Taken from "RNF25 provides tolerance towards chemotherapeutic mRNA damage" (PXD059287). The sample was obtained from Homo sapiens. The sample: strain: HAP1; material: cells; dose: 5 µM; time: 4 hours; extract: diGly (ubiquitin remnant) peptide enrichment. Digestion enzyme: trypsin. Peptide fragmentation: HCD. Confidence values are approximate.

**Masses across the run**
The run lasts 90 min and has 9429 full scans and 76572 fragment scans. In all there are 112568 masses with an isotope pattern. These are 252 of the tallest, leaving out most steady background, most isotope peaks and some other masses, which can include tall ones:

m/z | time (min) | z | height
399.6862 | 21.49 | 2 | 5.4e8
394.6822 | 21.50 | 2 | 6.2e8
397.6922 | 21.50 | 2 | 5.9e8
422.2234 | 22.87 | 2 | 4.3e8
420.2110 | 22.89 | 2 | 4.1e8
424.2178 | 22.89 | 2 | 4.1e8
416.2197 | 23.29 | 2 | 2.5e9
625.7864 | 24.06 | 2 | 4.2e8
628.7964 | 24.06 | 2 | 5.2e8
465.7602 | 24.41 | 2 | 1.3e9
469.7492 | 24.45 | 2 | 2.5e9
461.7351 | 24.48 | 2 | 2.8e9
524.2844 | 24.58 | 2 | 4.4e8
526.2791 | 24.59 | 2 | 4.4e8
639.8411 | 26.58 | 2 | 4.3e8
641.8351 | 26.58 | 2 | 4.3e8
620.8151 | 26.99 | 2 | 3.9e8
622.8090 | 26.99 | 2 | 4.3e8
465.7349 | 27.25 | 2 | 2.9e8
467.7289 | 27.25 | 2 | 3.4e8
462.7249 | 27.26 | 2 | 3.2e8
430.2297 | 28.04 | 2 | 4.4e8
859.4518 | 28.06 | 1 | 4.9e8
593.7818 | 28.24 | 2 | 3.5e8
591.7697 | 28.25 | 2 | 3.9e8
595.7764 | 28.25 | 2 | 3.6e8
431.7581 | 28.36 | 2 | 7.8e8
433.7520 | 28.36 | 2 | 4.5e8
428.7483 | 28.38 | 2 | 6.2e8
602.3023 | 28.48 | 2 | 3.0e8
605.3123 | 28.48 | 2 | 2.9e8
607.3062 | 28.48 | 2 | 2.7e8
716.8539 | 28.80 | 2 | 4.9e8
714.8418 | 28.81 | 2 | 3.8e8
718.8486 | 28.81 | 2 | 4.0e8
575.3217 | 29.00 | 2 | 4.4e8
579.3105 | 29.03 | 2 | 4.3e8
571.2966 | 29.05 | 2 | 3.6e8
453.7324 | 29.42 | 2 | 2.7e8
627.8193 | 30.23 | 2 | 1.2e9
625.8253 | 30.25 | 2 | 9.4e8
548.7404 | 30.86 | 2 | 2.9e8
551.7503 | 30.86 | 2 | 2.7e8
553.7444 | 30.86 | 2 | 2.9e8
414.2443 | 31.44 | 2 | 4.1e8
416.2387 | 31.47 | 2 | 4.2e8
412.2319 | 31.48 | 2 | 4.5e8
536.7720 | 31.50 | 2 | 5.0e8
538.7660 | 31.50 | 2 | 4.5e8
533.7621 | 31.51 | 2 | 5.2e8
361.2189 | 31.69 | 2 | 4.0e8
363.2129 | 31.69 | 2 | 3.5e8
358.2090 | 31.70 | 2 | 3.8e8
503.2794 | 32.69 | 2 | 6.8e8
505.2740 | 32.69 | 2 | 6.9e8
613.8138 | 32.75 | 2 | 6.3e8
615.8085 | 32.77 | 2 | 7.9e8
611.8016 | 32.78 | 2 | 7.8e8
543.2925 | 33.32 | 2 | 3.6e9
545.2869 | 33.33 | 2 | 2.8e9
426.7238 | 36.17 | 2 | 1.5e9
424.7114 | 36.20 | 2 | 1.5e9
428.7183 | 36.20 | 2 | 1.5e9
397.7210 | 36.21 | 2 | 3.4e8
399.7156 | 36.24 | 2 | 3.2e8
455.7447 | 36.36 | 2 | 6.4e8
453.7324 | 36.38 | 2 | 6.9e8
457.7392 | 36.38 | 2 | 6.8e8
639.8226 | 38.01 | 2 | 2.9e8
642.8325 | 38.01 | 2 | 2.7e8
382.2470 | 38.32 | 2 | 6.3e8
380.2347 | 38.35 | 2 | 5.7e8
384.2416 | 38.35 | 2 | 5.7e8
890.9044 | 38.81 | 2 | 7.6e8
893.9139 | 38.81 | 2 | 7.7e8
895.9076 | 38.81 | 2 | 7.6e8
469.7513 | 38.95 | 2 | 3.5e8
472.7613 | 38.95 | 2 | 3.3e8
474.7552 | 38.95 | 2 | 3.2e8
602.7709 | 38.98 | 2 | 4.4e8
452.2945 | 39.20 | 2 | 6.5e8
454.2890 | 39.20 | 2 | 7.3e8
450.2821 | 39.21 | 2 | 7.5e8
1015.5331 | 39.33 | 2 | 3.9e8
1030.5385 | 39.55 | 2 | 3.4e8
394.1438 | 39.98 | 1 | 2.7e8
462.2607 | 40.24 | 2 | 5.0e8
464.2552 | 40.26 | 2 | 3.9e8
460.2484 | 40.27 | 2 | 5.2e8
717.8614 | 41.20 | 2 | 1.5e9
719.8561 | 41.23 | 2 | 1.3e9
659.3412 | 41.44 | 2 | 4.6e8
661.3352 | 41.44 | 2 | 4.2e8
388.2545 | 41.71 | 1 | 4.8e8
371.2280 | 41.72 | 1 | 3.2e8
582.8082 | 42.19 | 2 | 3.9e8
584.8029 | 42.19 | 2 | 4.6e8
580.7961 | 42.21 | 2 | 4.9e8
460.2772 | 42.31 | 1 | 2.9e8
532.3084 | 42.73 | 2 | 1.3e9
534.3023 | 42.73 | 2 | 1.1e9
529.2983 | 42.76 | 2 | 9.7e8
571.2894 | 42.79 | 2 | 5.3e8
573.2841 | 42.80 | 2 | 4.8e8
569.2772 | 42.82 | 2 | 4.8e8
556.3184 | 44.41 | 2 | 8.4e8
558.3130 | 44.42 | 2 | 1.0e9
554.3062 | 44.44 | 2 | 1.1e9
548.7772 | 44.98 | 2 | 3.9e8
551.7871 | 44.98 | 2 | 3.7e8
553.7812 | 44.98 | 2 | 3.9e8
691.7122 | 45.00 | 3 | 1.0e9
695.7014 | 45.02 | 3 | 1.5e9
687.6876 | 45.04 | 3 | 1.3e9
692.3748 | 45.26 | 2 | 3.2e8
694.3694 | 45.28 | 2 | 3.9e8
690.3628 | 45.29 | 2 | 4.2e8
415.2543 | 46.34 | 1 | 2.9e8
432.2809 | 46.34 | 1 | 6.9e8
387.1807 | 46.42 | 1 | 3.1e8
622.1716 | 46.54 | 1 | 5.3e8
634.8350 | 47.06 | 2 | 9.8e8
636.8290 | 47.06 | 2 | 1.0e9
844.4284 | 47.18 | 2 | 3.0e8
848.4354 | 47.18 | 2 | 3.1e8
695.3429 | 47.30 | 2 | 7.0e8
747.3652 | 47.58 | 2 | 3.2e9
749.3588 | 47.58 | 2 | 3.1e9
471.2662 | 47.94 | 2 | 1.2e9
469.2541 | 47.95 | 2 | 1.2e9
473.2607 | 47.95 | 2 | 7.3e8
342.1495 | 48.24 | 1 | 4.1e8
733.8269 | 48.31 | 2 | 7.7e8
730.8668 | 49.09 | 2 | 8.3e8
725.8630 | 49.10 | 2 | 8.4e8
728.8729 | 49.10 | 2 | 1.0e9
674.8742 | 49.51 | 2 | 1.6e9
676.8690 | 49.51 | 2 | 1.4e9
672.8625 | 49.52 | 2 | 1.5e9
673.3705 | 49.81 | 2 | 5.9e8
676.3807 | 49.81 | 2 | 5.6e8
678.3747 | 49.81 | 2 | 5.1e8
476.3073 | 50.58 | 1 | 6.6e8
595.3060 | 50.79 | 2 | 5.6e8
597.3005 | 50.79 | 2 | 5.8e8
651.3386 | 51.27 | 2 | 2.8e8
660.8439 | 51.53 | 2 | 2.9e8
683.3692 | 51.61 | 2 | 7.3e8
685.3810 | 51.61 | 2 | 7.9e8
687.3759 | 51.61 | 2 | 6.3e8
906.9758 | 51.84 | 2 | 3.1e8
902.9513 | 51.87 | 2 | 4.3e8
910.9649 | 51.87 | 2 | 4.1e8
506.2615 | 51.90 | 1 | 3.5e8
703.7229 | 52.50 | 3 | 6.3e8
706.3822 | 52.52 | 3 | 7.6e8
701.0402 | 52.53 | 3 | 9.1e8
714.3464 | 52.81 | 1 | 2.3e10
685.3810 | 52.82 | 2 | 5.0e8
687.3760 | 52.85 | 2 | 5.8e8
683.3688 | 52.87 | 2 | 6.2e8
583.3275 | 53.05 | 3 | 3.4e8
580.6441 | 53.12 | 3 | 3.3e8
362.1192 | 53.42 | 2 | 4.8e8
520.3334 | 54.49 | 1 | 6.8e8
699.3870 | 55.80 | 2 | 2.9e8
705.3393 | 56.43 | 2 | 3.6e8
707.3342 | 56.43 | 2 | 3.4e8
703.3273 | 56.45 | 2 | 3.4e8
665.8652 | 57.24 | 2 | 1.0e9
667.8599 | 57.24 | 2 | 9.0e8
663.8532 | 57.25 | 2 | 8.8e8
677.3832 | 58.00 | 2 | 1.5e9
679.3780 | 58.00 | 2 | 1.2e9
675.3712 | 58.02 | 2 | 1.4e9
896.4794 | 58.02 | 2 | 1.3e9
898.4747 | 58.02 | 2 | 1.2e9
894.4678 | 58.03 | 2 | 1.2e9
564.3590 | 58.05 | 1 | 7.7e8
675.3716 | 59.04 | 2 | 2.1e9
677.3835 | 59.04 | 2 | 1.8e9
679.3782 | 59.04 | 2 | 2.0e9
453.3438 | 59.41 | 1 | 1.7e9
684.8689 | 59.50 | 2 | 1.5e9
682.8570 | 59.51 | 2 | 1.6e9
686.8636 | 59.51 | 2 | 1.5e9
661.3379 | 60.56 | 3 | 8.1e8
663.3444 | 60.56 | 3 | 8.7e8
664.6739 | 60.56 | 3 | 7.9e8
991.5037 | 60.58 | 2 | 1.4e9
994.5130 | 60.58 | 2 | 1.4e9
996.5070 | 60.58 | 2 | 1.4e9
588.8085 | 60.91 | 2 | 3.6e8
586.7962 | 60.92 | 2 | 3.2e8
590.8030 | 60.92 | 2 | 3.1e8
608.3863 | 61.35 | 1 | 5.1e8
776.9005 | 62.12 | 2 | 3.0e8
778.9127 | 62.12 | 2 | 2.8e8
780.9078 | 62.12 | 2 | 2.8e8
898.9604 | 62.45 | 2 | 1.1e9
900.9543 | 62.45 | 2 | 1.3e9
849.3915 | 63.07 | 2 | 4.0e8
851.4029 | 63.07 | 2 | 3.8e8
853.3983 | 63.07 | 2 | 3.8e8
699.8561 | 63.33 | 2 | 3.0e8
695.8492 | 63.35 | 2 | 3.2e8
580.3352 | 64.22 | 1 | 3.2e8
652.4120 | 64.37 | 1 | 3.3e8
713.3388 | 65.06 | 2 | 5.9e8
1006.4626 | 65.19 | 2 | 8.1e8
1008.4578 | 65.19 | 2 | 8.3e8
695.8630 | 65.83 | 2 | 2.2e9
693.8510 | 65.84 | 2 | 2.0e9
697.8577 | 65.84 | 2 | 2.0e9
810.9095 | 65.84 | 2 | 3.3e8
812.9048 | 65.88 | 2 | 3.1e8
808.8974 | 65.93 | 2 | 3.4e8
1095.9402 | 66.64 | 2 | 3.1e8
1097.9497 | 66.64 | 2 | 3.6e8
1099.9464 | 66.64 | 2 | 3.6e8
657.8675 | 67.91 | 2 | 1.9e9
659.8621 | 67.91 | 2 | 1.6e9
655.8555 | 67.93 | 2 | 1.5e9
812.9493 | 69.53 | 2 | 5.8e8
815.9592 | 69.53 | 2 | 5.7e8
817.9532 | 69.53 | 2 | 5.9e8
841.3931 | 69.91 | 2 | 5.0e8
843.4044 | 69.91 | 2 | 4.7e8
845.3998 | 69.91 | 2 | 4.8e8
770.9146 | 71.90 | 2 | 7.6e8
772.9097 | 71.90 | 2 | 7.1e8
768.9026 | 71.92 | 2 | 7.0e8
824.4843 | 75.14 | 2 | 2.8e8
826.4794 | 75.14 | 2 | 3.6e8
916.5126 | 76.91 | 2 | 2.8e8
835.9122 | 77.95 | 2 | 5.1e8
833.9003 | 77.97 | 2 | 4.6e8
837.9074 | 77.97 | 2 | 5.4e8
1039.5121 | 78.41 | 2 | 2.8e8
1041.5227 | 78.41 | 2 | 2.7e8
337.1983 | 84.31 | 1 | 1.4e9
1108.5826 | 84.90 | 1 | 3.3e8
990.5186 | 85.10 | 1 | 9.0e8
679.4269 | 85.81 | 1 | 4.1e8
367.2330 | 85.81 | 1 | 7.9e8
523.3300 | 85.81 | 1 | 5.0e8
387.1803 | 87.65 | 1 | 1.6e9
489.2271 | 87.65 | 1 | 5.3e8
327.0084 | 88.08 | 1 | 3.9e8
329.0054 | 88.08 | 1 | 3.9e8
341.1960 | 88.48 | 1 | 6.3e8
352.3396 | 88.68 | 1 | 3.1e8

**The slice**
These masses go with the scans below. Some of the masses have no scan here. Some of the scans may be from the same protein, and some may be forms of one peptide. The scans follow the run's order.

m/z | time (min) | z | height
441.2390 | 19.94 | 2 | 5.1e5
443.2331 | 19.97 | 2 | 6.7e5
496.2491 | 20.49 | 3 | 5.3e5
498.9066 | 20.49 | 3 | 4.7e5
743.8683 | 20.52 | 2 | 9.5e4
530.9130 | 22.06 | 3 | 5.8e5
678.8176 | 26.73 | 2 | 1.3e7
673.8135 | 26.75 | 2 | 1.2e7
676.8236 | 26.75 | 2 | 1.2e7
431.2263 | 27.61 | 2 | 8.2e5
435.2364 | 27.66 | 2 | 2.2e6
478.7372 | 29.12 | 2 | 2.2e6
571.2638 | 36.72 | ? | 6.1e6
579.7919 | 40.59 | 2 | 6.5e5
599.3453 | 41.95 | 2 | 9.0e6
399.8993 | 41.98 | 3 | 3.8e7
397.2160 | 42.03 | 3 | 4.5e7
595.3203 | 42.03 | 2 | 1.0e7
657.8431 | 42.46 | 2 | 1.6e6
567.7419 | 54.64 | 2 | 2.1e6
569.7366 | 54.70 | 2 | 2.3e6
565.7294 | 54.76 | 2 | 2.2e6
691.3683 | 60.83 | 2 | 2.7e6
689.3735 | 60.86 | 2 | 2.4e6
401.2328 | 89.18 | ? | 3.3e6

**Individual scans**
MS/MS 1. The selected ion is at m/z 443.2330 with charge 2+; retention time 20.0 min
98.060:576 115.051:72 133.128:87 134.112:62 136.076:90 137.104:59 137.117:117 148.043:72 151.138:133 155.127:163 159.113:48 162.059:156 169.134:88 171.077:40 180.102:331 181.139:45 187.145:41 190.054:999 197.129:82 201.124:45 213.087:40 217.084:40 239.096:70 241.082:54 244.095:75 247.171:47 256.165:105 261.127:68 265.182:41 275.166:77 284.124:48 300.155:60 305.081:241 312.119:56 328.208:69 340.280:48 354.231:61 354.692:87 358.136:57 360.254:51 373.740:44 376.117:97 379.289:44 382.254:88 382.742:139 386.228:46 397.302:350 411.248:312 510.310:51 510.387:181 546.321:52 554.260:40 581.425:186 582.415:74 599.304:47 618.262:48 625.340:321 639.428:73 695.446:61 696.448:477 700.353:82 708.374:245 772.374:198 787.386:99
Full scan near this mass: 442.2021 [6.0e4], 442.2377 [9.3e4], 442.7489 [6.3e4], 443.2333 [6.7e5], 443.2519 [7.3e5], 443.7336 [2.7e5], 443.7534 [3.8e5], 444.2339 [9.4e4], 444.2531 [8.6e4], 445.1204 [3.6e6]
First choice: LM[+15.9949]DQNLK[+8.0142] 90%
Matched peaks: 155.13 y1, 382.25 y3, 510.31 y4, 625.34 y5, 772.37 y6, 261.13 b2, 137.12 y1-H2O, 708.37 y6-CH4SO, 197.13 b2-CH4SO, 554.26 b5-CH4SO

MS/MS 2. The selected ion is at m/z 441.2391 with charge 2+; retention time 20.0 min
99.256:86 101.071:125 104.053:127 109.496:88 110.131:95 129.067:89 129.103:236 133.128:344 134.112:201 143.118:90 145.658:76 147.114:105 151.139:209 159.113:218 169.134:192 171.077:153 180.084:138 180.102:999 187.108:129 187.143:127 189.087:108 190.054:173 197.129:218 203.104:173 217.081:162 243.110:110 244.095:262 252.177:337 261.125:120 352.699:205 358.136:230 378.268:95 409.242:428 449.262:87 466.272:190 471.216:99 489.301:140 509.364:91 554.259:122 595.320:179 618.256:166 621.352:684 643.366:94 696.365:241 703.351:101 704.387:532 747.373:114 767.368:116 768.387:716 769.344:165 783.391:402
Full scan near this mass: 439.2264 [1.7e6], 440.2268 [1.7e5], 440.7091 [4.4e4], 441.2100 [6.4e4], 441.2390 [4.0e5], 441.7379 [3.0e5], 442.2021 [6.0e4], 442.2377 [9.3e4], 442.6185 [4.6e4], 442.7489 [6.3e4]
Against scan 1, this peptide measures about 3.99 Da lighter. The peaks in common include scan 1's b2. Shifted by that mass: that scan's y1 to 151.14, y3 to 378.27, y5 to 621.35, y6 to 768.39.
First choice: LM[+15.9949]DQNLK[+4.0251] 99%
Matched peaks: 151.14 y1, 378.27 y3, 621.35 y5, 768.39 y6, 261.13 b2, 618.26 b5, 133.13 y1-H2O, 134.11 y1-NH3, 489.30 y4-NH3, 704.39 y6-CH4SO, 197.13 b2-CH4SO, 554.26 b5-CH4SO, 409.24 parent-CH4SO++, 358.14 int(DQN), 101.07 imm Q, 104.05 imm M

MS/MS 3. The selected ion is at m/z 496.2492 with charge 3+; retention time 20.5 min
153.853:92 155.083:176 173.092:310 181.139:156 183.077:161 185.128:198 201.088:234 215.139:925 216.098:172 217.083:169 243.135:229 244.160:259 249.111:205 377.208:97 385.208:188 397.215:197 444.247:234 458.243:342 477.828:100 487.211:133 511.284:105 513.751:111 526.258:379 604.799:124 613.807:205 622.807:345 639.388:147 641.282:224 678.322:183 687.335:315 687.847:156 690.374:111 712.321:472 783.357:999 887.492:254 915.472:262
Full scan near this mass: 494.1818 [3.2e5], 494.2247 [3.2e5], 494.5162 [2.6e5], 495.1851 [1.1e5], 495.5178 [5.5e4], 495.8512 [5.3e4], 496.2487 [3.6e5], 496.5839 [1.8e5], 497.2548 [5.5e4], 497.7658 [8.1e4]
First choice: LEEAEK[+4.0251]AADESER[+6.0201] 99%
Matched peaks: 181.14 y1, 397.22 y3, 526.26 y4, 641.28 y5, 712.32 y6, 783.36 y7, 915.47 y8, 458.24 y8++, 622.81 y11++, 687.34 y12++, 243.14 b2, 513.75 y9-H2O++, 613.81 y11-H2O++, 678.32 y12-H2O++, 215.14 a2, 173.09 int(EA-CO), 183.08 int(EA-H2O), 201.09 int(EA), 217.08 int(ES)

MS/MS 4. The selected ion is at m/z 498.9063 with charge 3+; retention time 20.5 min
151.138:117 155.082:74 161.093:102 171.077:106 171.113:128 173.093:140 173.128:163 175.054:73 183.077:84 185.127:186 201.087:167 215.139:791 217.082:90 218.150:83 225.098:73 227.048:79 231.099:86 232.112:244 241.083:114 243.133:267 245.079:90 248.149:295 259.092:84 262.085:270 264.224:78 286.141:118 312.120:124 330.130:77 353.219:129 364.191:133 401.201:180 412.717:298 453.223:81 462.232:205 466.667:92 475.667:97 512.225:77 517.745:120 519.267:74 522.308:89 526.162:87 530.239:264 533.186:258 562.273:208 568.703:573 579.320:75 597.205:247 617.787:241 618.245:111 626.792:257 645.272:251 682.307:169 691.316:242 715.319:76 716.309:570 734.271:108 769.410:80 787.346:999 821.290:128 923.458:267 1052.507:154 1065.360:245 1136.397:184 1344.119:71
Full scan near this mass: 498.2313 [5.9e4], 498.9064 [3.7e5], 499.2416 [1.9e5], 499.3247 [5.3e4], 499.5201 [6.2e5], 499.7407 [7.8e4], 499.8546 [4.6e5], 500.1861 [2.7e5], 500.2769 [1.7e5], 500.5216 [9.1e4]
Compared with scan 3, the neutral mass is about 7.97 Da heavier. Recurring here: scan 3's b2. Shifted by that mass, divided by the ion's charge: scan 3's y8 to 923.46, y8++ to 462.23, y11++ to 626.79, y12++ to 691.32.
First choice: LEEAEK[+8.0142]AADESER[+10.0083] 99%
Matched peaks: 185.13 y1, 401.20 y3, 530.24 y4, 645.27 y5, 716.31 y6, 787.35 y7, 923.46 y8, 462.23 y8++, 1052.51 y9, 562.27 y10++, 626.79 y11++, 691.32 y12++, 243.13 b2, 512.23 y4-H2O, 453.22 y8-H2O++, 517.75 y9-H2O++, 617.79 y11-H2O++, 682.31 y12-H2O++, 215.14 a2, 173.09 int(EA-CO), 183.08 int(EA-H2O), 201.09 int(EA), 217.08 int(ES), 231.10 int(EE-CO), 241.08 int(EE-H2O), 245.08 int(DE), 259.09 int(EE), 312.12 int(EEA-H2O), 330.13 int(EEA)

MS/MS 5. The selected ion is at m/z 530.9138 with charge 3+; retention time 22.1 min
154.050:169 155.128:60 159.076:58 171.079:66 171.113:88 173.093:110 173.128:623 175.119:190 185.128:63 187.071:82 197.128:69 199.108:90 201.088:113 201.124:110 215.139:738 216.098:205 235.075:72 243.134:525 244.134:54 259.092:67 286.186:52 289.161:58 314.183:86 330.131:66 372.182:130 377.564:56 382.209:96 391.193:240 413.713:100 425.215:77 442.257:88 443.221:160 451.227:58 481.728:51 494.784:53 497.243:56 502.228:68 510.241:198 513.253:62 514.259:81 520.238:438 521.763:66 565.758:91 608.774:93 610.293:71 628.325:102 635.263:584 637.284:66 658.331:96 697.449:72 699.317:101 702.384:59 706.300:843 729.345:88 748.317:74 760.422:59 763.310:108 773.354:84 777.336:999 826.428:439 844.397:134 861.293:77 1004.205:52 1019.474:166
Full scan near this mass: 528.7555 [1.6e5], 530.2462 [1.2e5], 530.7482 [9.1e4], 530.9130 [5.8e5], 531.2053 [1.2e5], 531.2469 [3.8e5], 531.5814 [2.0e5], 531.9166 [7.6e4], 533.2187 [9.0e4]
Relative to scan 4, the neutral mass is about 96.02 Da heavier. Recurring here: that scan's b2. Moved by the same mass, divided by the ion's charge: that scan's y8 to 1019.47, y8++ to 510.24.
First choice: LEEAEK[+114.0429]AADESER 99%
Matched peaks: 175.12 y1, 391.19 y3, 520.24 y4, 635.26 y5, 706.30 y6, 777.34 y7, 1019.47 y8, 510.24 y8++, 243.13 b2, 372.18 b3, 443.22 b4, 502.23 y4-H2O, 565.76 y9-H2O++, 215.14 a2, 159.08 int(AD-CO), 173.09 int(EA-CO), 187.07 int(AD), 201.09 int(EA), 259.09 int(EE), 286.19 int(K[+114.0429]A-CO), 314.18 int(K[+114.0429]A), 330.13 int(EEA), 514.26 int(AEK[+114.0429]A)

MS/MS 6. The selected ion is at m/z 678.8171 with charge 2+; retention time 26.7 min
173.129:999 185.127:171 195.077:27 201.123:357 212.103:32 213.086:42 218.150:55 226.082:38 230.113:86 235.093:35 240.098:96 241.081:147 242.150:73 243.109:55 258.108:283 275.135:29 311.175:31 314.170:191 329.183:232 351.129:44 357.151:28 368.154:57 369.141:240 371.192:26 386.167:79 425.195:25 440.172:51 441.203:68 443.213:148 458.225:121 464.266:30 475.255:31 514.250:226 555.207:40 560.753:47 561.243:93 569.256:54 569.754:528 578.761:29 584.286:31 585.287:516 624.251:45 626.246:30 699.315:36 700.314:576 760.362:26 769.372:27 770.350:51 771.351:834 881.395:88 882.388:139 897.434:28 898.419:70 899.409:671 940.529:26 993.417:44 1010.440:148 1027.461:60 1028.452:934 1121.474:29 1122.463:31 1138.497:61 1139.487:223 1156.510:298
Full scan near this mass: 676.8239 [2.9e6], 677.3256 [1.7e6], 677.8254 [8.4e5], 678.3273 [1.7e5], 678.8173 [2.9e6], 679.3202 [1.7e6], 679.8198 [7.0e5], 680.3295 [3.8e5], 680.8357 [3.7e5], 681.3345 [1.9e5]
First choice: SLQEQADAAEER[+10.0083] 99%
Matched peaks: 185.13 y1, 314.17 y2, 443.21 y3, 514.25 y4, 585.29 y5, 700.31 y6, 771.35 y7, 899.41 y8, 1028.45 y9, 1156.51 y10, 578.76 y10++, 201.12 b2, 329.18 b3, 458.23 b4, 881.40 y8-H2O, 882.39 y8-NH3, 1010.44 y9-H2O, 1138.50 y10-H2O, 1139.49 y10-NH3, 569.75 y10-H2O++, 311.18 b3-H2O, 441.20 b4-NH3, 569.26 b5-NH3, 173.13 a2, 230.11 int(QE-CO), 240.10 int(QE-H2O), 242.15 int(LQ), 258.11 int(QE), 368.15 int(QEQ-H2O), 371.19 int(LQE), 386.17 int(QEQ)

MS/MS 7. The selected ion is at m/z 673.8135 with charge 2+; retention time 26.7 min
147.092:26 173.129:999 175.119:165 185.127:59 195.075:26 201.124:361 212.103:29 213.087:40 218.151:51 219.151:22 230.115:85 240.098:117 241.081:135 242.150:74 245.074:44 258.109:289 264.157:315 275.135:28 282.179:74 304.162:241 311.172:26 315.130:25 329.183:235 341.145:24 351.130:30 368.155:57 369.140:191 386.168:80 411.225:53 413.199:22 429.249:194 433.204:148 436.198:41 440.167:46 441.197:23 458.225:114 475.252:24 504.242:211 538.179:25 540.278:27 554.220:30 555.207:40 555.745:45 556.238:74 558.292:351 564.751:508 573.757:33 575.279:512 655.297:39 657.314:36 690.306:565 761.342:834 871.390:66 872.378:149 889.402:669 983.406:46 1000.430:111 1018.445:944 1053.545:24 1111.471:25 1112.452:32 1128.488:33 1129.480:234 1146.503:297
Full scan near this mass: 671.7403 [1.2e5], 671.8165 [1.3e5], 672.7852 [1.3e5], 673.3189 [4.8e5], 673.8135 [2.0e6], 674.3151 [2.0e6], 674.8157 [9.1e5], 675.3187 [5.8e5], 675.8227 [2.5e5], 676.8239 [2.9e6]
Relative to scan 6, the neutral mass is about 10.01 Da lighter. The peaks in common include scan 6's b2, b3 and b4. Moved by the same mass: scan 6's y1 to 175.12, y2 to 304.16, y3 to 433.20, y4 to 504.24, y5 to 575.28.
First choice: SLQEQADAAEER 99%
Matched peaks: 175.12 y1, 304.16 y2, 433.20 y3, 504.24 y4, 575.28 y5, 690.31 y6, 761.34 y7, 889.40 y8, 1018.45 y9, 1146.50 y10, 573.76 y10++, 201.12 b2, 329.18 b3, 458.23 b4, 657.31 b6, 871.39 y8-H2O, 872.38 y8-NH3, 436.20 y8-H2O++, 1000.43 y9-H2O, 1128.49 y10-H2O, 1129.48 y10-NH3, 564.75 y10-H2O++, 311.17 b3-H2O, 441.20 b4-NH3, 173.13 a2, 230.12 int(QE-CO), 240.10 int(QE-H2O), 242.15 int(LQ), 258.11 int(QE), 315.13 int(QAD), 368.16 int(QEQ-H2O), 386.17 int(QEQ)

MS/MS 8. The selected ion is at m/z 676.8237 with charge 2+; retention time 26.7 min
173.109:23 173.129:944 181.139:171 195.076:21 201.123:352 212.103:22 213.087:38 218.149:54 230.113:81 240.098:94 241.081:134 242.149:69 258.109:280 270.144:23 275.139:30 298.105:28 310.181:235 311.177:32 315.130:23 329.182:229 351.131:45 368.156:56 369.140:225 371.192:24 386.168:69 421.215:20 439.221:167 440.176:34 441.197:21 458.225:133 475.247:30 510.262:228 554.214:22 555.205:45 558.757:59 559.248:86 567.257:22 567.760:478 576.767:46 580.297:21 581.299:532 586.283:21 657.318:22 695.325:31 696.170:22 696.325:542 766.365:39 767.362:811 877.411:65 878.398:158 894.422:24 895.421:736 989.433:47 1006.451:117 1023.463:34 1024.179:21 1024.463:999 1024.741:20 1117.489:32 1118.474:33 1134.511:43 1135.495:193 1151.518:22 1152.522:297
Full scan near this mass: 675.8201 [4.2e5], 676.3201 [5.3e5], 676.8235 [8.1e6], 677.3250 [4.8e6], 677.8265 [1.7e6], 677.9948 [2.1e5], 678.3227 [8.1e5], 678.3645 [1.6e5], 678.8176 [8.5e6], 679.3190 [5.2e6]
Against scan 7, this peptide measures about 6.02 Da heavier. The peaks in common include that scan's b2, b3, b4 and b6. Shifted by that mass: that scan's y1 to 181.14, y2 to 310.18, y3 to 439.22, y4 to 510.26, y5 to 581.30.
First choice: SLQEQADAAEER[+6.0201] 99%
Matched peaks: 181.14 y1, 310.18 y2, 439.22 y3, 510.26 y4, 581.30 y5, 696.33 y6, 767.36 y7, 895.42 y8, 1024.46 y9, 1152.52 y10, 576.77 y10++, 201.12 b2, 329.18 b3, 458.23 b4, 586.28 b5, 657.32 b6, 421.22 y3-H2O, 877.41 y8-H2O, 878.40 y8-NH3, 1006.45 y9-H2O, 1134.51 y10-H2O, 1135.50 y10-NH3, 567.76 y10-H2O++, 441.20 b4-NH3, 173.13 a2, 230.11 int(QE-CO), 240.10 int(QE-H2O), 242.15 int(LQ), 258.11 int(QE), 315.13 int(QAD), 368.16 int(QEQ-H2O), 371.19 int(LQE), 386.17 int(QEQ)

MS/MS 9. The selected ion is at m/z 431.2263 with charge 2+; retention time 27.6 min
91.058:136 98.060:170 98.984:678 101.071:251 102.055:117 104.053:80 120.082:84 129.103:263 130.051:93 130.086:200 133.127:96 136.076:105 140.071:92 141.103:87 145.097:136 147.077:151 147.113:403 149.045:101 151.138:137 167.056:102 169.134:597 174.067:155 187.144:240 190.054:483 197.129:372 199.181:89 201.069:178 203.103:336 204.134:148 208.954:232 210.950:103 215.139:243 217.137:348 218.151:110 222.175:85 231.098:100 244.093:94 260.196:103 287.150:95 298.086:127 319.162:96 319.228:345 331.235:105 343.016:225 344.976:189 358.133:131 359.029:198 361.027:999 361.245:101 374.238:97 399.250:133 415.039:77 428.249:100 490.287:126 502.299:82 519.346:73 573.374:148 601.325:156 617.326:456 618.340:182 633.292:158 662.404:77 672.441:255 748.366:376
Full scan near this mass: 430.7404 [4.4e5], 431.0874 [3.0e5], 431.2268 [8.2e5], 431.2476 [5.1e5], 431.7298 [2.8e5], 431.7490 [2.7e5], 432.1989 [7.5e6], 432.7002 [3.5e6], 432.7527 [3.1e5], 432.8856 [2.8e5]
First choice: LMDQNLK 90%
Matched peaks: 147.11 y1, 260.20 y2, 374.24 y3, 502.30 y4, 617.33 y5, 748.37 y6, 129.10 y1-H2O, 130.09 y1-NH3, 217.14 a2, 101.07 imm Q, 104.05 imm M

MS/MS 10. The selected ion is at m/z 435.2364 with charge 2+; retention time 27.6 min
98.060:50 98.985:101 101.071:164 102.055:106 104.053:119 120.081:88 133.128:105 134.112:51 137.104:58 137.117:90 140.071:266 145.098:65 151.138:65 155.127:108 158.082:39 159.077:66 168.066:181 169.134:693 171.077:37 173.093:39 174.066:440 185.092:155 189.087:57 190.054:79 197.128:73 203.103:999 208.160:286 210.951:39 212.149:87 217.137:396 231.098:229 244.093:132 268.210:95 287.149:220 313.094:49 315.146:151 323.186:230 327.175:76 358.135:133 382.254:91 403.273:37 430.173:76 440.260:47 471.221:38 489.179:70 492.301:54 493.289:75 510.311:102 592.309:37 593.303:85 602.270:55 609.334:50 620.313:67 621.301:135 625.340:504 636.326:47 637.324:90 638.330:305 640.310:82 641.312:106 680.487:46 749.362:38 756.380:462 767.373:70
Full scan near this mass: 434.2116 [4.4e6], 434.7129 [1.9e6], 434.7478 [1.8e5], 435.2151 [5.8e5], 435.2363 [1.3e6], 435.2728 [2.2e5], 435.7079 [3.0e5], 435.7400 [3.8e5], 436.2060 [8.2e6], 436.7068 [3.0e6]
Compared with scan 9, this peptide measures about 8.02 Da heavier. Moved by the same mass: scan 9's y2 to 268.21, y3 to 382.25, y4 to 510.31, y5 to 625.34, y6 to 756.38.
First choice: LMDQNLK[+8.0142] 99%
Matched peaks: 155.13 y1, 268.21 y2, 382.25 y3, 510.31 y4, 625.34 y5, 756.38 y6, 137.12 y1-H2O, 492.30 y4-H2O, 493.29 y4-NH3, 217.14 a2, 358.14 int(DQN), 471.22 int(DQNL), 489.18 int(MDQN), 101.07 imm Q, 104.05 imm M

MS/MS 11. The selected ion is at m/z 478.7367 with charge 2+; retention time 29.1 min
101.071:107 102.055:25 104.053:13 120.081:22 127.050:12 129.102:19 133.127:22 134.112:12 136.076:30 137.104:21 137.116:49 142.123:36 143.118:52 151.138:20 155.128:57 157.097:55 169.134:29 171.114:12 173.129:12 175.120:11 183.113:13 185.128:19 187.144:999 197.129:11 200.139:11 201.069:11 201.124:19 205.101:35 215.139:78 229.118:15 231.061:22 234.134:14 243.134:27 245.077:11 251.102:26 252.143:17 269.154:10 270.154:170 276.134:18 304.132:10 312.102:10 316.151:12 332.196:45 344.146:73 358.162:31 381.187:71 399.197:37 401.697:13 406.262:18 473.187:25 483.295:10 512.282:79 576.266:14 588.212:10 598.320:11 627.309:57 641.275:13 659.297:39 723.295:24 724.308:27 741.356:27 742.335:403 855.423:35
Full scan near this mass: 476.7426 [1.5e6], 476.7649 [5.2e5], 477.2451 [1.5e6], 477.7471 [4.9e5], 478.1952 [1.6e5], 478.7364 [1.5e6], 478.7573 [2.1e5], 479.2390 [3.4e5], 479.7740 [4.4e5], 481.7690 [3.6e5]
First choice: TIDDLEDK[+8.0142] 99%
Matched peaks: 155.13 y1, 270.15 y2, 399.20 y3, 512.28 y4, 627.31 y5, 742.34 y6, 855.42 y7, 215.14 b2, 137.12 y1-H2O, 252.14 y2-H2O, 381.19 y3-H2O, 197.13 b2-H2O, 187.14 a2, 201.12 int(ID-CO), 229.12 int(ID), 231.06 int(DD), 243.13 int(LE), 245.08 int(ED), 344.15 int(IDD), 358.16 int(DLE), 473.19 int(DDLE), 102.06 imm E

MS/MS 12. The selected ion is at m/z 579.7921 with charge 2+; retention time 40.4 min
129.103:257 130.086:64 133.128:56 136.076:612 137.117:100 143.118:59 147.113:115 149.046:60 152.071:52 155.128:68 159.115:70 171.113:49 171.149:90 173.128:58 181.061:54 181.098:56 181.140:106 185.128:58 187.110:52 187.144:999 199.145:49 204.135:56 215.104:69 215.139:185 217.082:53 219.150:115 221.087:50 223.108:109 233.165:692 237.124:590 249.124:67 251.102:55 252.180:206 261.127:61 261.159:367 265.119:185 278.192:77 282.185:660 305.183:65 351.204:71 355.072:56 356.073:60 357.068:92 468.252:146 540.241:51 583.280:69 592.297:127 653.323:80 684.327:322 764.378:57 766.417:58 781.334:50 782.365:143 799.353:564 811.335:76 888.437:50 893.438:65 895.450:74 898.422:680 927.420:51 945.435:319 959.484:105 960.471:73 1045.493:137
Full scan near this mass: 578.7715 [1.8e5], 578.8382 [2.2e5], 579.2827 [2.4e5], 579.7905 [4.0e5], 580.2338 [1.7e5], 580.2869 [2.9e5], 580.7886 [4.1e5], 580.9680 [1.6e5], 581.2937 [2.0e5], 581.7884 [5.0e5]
First choice: LFVDTDADTR[+6.0201] 99%
Matched peaks: 181.14 y1, 282.19 y2, 468.25 y4, 583.28 y5, 684.33 y6, 799.35 y7, 898.42 y8, 1045.49 y9, 261.16 b2, 233.17 a2

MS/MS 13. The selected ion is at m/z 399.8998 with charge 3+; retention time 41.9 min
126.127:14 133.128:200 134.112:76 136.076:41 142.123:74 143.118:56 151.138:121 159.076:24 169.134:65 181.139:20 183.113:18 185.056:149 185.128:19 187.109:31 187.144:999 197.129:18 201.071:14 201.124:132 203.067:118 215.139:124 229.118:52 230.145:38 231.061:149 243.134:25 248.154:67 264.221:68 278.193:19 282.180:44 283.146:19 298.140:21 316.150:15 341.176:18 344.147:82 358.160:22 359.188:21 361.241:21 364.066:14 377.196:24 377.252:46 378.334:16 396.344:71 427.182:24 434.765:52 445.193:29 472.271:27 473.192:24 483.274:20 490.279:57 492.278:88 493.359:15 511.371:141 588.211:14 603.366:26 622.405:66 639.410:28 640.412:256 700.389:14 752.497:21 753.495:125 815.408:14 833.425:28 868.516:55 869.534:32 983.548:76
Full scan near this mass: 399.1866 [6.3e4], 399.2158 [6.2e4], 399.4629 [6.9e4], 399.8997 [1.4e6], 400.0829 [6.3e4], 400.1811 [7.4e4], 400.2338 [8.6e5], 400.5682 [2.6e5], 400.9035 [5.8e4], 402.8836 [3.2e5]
Against scan 11, the neutral mass is about 241.22 Da heavier. Recurring here: that scan's b2. Moved by the same mass: that scan's y1 to 396.34 (y3 here), y2 to 511.37 (y4 here), y3 to 640.41 (y5 here), y4 to 753.50 (y6 here), y5 to 868.52 (y7 here).
First choice: TIDDLEDK[+4.0251]LK[+4.0251] 99%
Matched peaks: 151.14 y1, 264.22 y2, 396.34 y3, 511.37 y4, 640.41 y5, 753.50 y6, 377.25 y6++, 868.52 y7, 434.77 y7++, 983.55 y8, 492.28 y8++, 215.14 b2, 445.19 b4, 133.13 y1-H2O, 134.11 y1-NH3, 378.33 y3-H2O, 493.36 y4-H2O, 622.41 y5-H2O, 483.27 y8-H2O++, 197.13 b2-H2O, 427.18 b4-H2O, 187.14 a2, 201.12 int(ID-CO), 203.07 int(DD-CO), 229.12 int(ID), 231.06 int(DD), 243.13 int(LE), 248.15 int(DK[+4.0251]), 344.15 int(IDD), 358.16 int(DLE), 359.19 int(EDK[+4.0251]-H2O), 361.24 int(DK[+4.0251]L), 377.20 int(EDK[+4.0251]), 490.28 int(LEDK[+4.0251])

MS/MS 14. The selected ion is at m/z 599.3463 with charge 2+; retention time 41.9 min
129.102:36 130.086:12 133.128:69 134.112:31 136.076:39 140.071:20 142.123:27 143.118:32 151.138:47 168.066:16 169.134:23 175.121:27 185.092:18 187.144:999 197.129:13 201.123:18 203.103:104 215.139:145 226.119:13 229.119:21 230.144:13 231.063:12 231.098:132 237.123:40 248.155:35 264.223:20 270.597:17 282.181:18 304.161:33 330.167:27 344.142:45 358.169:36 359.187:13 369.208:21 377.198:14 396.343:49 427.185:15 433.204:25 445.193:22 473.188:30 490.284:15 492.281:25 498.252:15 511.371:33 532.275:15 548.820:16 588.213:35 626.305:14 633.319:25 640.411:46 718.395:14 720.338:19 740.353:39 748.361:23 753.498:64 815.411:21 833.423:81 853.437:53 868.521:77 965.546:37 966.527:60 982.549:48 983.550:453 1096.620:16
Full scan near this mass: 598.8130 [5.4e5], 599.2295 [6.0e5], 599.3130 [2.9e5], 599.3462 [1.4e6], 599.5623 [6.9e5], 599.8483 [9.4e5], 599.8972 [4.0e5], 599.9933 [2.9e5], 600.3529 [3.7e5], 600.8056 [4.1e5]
Same neutral mass as scan 13, in a different charge state and at about the same time. Shared peaks include that scan's y2, y3, y4, y5, y6, y7, y8 and y8++.
First choice: TIDDLEDK[+4.0251]LK[+4.0251] 99%
Matched peaks: 151.14 y1, 264.22 y2, 396.34 y3, 511.37 y4, 640.41 y5, 753.50 y6, 868.52 y7, 983.55 y8, 492.28 y8++, 548.82 y9++, 215.14 b2, 330.17 b3, 445.19 b4, 133.13 y1-H2O, 134.11 y1-NH3, 965.55 y8-H2O, 966.53 y8-NH3, 197.13 b2-H2O, 427.19 b4-H2O, 187.14 a2, 201.12 int(ID-CO), 229.12 int(ID), 231.06 int(DD), 248.16 int(DK[+4.0251]), 359.19 int(EDK[+4.0251]-H2O), 377.20 int(EDK[+4.0251]), 473.19 int(DDLE), 490.28 int(LEDK[+4.0251])

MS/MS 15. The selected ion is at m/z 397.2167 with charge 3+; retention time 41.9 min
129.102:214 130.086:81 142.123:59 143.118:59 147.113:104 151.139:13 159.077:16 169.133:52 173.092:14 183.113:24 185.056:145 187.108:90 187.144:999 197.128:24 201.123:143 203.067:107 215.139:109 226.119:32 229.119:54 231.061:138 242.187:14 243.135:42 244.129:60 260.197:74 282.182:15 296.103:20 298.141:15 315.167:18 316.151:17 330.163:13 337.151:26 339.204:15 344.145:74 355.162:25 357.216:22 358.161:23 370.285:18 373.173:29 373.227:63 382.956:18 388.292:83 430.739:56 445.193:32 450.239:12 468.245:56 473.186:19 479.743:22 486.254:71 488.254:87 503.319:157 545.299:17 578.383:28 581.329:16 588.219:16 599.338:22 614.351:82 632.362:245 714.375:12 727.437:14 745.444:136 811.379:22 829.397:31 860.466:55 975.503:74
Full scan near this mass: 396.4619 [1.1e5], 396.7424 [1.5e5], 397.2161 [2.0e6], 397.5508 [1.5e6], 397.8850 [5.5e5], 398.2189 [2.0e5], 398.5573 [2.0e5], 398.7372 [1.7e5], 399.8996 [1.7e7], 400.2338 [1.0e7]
Compared with scan 13, the neutral mass is about 8.05 Da lighter. Shared peaks include that scan's b2 and b4. Moved by the same mass, divided by the ion's charge: scan 13's y3 to 388.29, y4 to 503.32, y5 to 632.36, y6 to 745.44, y6++ to 373.23.
First choice: TIDDLEDKLK 99%
Matched peaks: 147.11 y1, 260.20 y2, 388.29 y3, 503.32 y4, 632.36 y5, 745.44 y6, 373.23 y6++, 860.47 y7, 430.74 y7++, 975.50 y8, 488.25 y8++, 215.14 b2, 330.16 b3, 445.19 b4, 129.10 y1-H2O, 130.09 y1-NH3, 242.19 y2-H2O, 614.35 y5-H2O, 727.44 y6-H2O, 479.74 y8-NH3++, 197.13 b2-H2O, 187.14 a2, 201.12 int(ID-CO), 203.07 int(DD-CO), 229.12 int(ID), 231.06 int(DD), 243.14 int(LE), 244.13 int(DK), 344.15 int(IDD), 355.16 int(EDK-H2O), 357.22 int(DKL), 358.16 int(DLE), 373.17 int(EDK), 473.19 int(DDLE), 486.25 int(LEDK)

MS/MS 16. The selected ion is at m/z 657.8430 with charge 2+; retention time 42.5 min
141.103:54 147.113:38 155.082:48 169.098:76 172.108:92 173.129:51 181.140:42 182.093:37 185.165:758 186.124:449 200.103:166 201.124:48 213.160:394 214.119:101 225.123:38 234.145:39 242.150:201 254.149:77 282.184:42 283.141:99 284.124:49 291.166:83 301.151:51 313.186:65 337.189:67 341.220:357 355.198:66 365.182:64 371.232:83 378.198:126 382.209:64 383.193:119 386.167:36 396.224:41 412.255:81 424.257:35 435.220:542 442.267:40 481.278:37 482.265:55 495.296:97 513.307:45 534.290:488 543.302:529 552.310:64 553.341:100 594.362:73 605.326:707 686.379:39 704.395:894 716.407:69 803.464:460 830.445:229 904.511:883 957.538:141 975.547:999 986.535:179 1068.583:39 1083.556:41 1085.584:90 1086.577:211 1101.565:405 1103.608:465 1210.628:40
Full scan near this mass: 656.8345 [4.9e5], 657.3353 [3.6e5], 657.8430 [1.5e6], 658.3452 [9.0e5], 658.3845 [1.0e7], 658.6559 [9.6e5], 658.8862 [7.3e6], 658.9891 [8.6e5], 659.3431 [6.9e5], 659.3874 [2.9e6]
First choice: NVDGVNYASITR[+6.0201] 90%
Matched peaks: 181.14 y1, 282.18 y2, 553.34 y5, 716.41 y6, 830.45 y7, 986.54 y9, 1101.57 y10, 214.12 b2, 386.17 b4, 1083.56 y10-H2O, 186.12 a2, 301.15 a3

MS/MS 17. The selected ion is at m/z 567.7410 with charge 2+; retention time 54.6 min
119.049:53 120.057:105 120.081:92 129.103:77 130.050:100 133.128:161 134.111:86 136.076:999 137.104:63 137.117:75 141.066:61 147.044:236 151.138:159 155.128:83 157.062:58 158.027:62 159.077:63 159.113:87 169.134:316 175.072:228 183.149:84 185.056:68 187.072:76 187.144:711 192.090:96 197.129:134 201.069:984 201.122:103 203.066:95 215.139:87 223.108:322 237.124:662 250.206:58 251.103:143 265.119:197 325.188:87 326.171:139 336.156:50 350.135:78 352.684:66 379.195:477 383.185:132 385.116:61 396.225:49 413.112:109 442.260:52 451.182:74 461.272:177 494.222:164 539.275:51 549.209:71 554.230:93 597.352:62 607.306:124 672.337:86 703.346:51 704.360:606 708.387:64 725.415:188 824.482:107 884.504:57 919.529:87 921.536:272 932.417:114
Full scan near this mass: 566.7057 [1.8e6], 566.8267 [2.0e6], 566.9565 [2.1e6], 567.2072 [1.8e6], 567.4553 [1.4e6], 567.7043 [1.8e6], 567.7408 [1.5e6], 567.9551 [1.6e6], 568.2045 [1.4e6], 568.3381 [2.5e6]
First choice: DSC[+125.0477]PLDC[+125.0477]K[+4.0251] 90%
Matched peaks: 151.14 y1, 379.20 y2, 494.22 y3, 607.31 y4, 704.36 y5, 352.68 y5++, 932.42 y6, 203.07 b2, 133.13 y1-H2O, 134.11 y1-NH3, 185.06 b2-H2O, 413.11 b3-H2O, 175.07 a2, 326.17 int(PLD), 554.23 int(C[+125.0477]PLD)

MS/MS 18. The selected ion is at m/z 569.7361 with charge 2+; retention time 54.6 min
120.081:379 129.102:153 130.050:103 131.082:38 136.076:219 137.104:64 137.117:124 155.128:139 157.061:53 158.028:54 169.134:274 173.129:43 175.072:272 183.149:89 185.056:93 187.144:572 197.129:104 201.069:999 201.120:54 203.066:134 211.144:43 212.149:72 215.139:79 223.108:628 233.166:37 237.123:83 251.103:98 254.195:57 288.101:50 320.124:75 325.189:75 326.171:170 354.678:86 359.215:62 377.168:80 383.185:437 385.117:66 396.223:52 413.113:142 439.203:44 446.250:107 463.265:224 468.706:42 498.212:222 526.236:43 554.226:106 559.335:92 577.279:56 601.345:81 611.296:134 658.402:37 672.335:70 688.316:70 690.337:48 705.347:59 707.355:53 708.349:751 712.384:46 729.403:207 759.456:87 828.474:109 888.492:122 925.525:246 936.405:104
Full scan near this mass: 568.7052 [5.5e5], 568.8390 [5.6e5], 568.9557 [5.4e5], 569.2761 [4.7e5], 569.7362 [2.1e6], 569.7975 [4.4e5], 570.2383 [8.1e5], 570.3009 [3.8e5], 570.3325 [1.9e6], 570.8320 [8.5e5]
Against scan 17, the neutral mass is about 3.99 Da heavier. Shared peaks include scan 17's b2. Shifted by that mass: scan 17's y1 to 155.13, y2 to 383.19, y3 to 498.21, y4 to 611.30, y5 to 708.35.
First choice: DSC[+125.0477]PLDC[+125.0477]K[+8.0142] 90%
Matched peaks: 155.13 y1, 383.19 y2, 498.21 y3, 611.30 y4, 708.35 y5, 354.68 y5++, 936.41 y6, 468.71 y6++, 203.07 b2, 137.12 y1-H2O, 690.34 y5-H2O, 185.06 b2-H2O, 413.11 b3-H2O, 175.07 a2, 326.17 int(PLD), 439.20 int(C[+125.0477]PL), 526.24 int(SC[+125.0477]PL), 554.23 int(C[+125.0477]PLD)

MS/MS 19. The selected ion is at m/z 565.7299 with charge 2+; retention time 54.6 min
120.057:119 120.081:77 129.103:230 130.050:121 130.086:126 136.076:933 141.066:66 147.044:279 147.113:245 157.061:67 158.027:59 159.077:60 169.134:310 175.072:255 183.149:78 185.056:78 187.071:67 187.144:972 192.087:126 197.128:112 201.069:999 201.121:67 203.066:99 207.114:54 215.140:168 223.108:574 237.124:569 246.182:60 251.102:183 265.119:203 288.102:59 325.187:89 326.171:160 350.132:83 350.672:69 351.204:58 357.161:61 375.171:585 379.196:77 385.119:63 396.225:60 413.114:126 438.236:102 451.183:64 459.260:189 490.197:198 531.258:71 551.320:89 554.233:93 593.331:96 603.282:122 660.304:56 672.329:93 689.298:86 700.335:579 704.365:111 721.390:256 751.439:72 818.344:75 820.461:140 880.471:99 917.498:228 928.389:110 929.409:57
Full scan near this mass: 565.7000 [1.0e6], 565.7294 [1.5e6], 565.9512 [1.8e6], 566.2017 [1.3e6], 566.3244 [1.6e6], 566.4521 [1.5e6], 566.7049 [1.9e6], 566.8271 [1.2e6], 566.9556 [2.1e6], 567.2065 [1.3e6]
Compared with scan 17, the neutral mass is about 4.02 Da lighter. The peaks in common include scan 17's b2. Moved by the same mass: that scan's y1 to 147.11, y2 to 375.17, y3 to 490.20, y4 to 603.28, y5 to 700.34.
First choice: DSC[+125.0477]PLDC[+125.0477]K 90%
Matched peaks: 147.11 y1, 375.17 y2, 490.20 y3, 603.28 y4, 700.34 y5, 350.67 y5++, 928.39 y6, 203.07 b2, 129.10 y1-H2O, 130.09 y1-NH3, 357.16 y2-H2O, 185.06 b2-H2O, 413.11 b3-H2O, 175.07 a2, 326.17 int(PLD)
Looks chimeric with: SYETVLSFGK [z=2] - 251.10 b2, 351.20 y3, 438.24 y4, 551.32 y5, 751.44 y7

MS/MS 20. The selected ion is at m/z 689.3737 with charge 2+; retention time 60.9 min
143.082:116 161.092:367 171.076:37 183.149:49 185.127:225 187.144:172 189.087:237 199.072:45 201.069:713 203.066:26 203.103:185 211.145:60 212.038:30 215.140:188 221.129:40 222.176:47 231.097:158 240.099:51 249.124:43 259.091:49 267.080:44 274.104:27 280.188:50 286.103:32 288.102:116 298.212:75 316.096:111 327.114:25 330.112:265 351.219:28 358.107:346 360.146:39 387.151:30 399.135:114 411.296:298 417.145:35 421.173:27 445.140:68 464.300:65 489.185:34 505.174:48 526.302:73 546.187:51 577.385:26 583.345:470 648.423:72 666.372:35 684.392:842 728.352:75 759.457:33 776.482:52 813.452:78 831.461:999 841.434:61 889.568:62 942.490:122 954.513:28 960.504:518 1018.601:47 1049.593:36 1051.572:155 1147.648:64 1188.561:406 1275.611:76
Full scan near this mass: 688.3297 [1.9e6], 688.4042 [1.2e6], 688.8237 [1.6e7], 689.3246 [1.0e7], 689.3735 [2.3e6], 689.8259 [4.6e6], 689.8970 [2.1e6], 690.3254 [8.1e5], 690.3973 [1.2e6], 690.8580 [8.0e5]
First choice: TEEELQAILEAK[+4.0251] 90%
Matched peaks: 222.18 y2, 351.22 y3, 464.30 y4, 577.39 y5, 648.42 y6, 776.48 y7, 889.57 y8, 1018.60 y9, 1147.65 y10, 231.10 b2, 360.15 b3, 489.19 b4, 759.46 y7-NH3, 203.10 a2

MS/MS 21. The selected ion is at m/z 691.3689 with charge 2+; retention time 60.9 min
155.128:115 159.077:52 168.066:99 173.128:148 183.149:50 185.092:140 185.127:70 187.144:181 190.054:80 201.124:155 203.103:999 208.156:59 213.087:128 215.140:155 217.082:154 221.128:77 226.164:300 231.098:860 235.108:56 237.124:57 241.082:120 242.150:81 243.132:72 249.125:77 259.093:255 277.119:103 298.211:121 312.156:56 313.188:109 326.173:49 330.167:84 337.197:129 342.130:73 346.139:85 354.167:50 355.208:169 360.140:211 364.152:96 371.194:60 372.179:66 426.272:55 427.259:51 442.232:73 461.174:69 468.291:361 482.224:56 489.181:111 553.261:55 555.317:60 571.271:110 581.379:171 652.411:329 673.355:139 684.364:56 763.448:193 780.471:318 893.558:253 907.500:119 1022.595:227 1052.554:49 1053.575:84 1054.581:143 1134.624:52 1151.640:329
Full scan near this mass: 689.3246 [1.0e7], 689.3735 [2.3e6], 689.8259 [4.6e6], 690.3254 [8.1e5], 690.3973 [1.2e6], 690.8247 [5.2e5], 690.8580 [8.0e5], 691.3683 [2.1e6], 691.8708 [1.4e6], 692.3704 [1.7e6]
Against scan 20, this peptide measures about 3.99 Da heavier. The peaks in common include scan 20's b2, b3 and b4. Moved by the same mass: scan 20's y2 to 226.16, y3 to 355.21, y4 to 468.29, y5 to 581.38, y6 to 652.41.
First choice: TEEELQAILEAK[+8.0142] 99%
Matched peaks: 155.13 y1, 226.16 y2, 355.21 y3, 468.29 y4, 581.38 y5, 652.41 y6, 780.47 y7, 893.56 y8, 1022.60 y9, 1151.64 y10, 231.10 b2, 360.14 b3, 489.18 b4, 337.20 y3-H2O, 763.45 y7-NH3, 1134.62 y10-NH3, 213.09 b2-H2O, 342.13 b3-H2O, 203.10 a2, 185.13 int(AI), 215.14 int(EL-CO), 241.08 int(EE-H2O), 242.15 int(LQ), 243.13 int(EL), 259.09 int(EE), 298.21 int(AIL), 313.19 int(LQA), 354.17 int(EEL-H2O), 371.19 int(ELQ), 372.18 int(EEL), 426.27 int(LQAI), 427.26 int(AILE), 442.23 int(ELQA)

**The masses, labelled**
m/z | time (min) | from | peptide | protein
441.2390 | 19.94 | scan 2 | LM[+15.9949]DQNLK[+4.0251] | TPM3 (or a close relative)
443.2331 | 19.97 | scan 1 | LM[+15.9949]DQNLK[+8.0142] | TPM3 (or a close relative)
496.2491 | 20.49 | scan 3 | LEEAEK[+4.0251]AADESER[+6.0201] | TPM3 (or a close relative)
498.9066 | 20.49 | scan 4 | LEEAEK[+8.0142]AADESER[+10.0083] | TPM3 (or a close relative)
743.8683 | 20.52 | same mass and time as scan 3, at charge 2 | LEEAEK[+4.0251]AADESER[+6.0201] | TPM3 (or a close relative)
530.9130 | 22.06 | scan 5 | LEEAEK[+114.0429]AADESER | TPM3 (or a close relative)
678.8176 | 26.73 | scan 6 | SLQEQADAAEER[+10.0083] | a variant or close relative of TPM3
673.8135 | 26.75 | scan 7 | SLQEQADAAEER | a variant or close relative of TPM3
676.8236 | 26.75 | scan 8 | SLQEQADAAEER[+6.0201] | a variant or close relative of TPM3
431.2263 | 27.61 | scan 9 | LMDQNLK | TPM3 (or a close relative)
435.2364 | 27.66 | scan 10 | LMDQNLK[+8.0142] | TPM3 (or a close relative)
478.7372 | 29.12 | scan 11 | TIDDLEDK[+8.0142] | TPM3
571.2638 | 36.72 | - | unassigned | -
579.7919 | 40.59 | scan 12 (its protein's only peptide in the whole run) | LFVDTDADTR[+6.0201] | UCK2 (rests on one peptide)
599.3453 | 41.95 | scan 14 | TIDDLEDK[+4.0251]LK[+4.0251] | TPM3
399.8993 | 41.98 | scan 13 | TIDDLEDK[+4.0251]LK[+4.0251] | TPM3
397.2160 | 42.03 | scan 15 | TIDDLEDKLK | TPM3
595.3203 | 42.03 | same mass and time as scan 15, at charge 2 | TIDDLEDKLK | TPM3
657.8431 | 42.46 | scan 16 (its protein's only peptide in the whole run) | NVDGVNYASITR[+6.0201] | CTSZ (rests on one peptide)
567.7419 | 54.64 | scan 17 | DSC[+125.0477]PLDC[+125.0477]K[+4.0251] | SRSF3
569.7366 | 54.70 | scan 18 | DSC[+125.0477]PLDC[+125.0477]K[+8.0142] | SRSF3
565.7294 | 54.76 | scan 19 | DSC[+125.0477]PLDC[+125.0477]K | SRSF3
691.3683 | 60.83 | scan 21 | TEEELQAILEAK[+8.0142] | PPAN
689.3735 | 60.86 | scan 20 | TEEELQAILEAK[+4.0251] | PPAN
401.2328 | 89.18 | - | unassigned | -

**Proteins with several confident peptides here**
- Scans 1, 2, 3, 4, 5, 6, 7, 8, 9, 10, 11, 13, 14 and 15: 5 peptides of Isoform 2 of Tropomyosin alpha-3 chain (TPM3, P06753-2) or of its close relatives.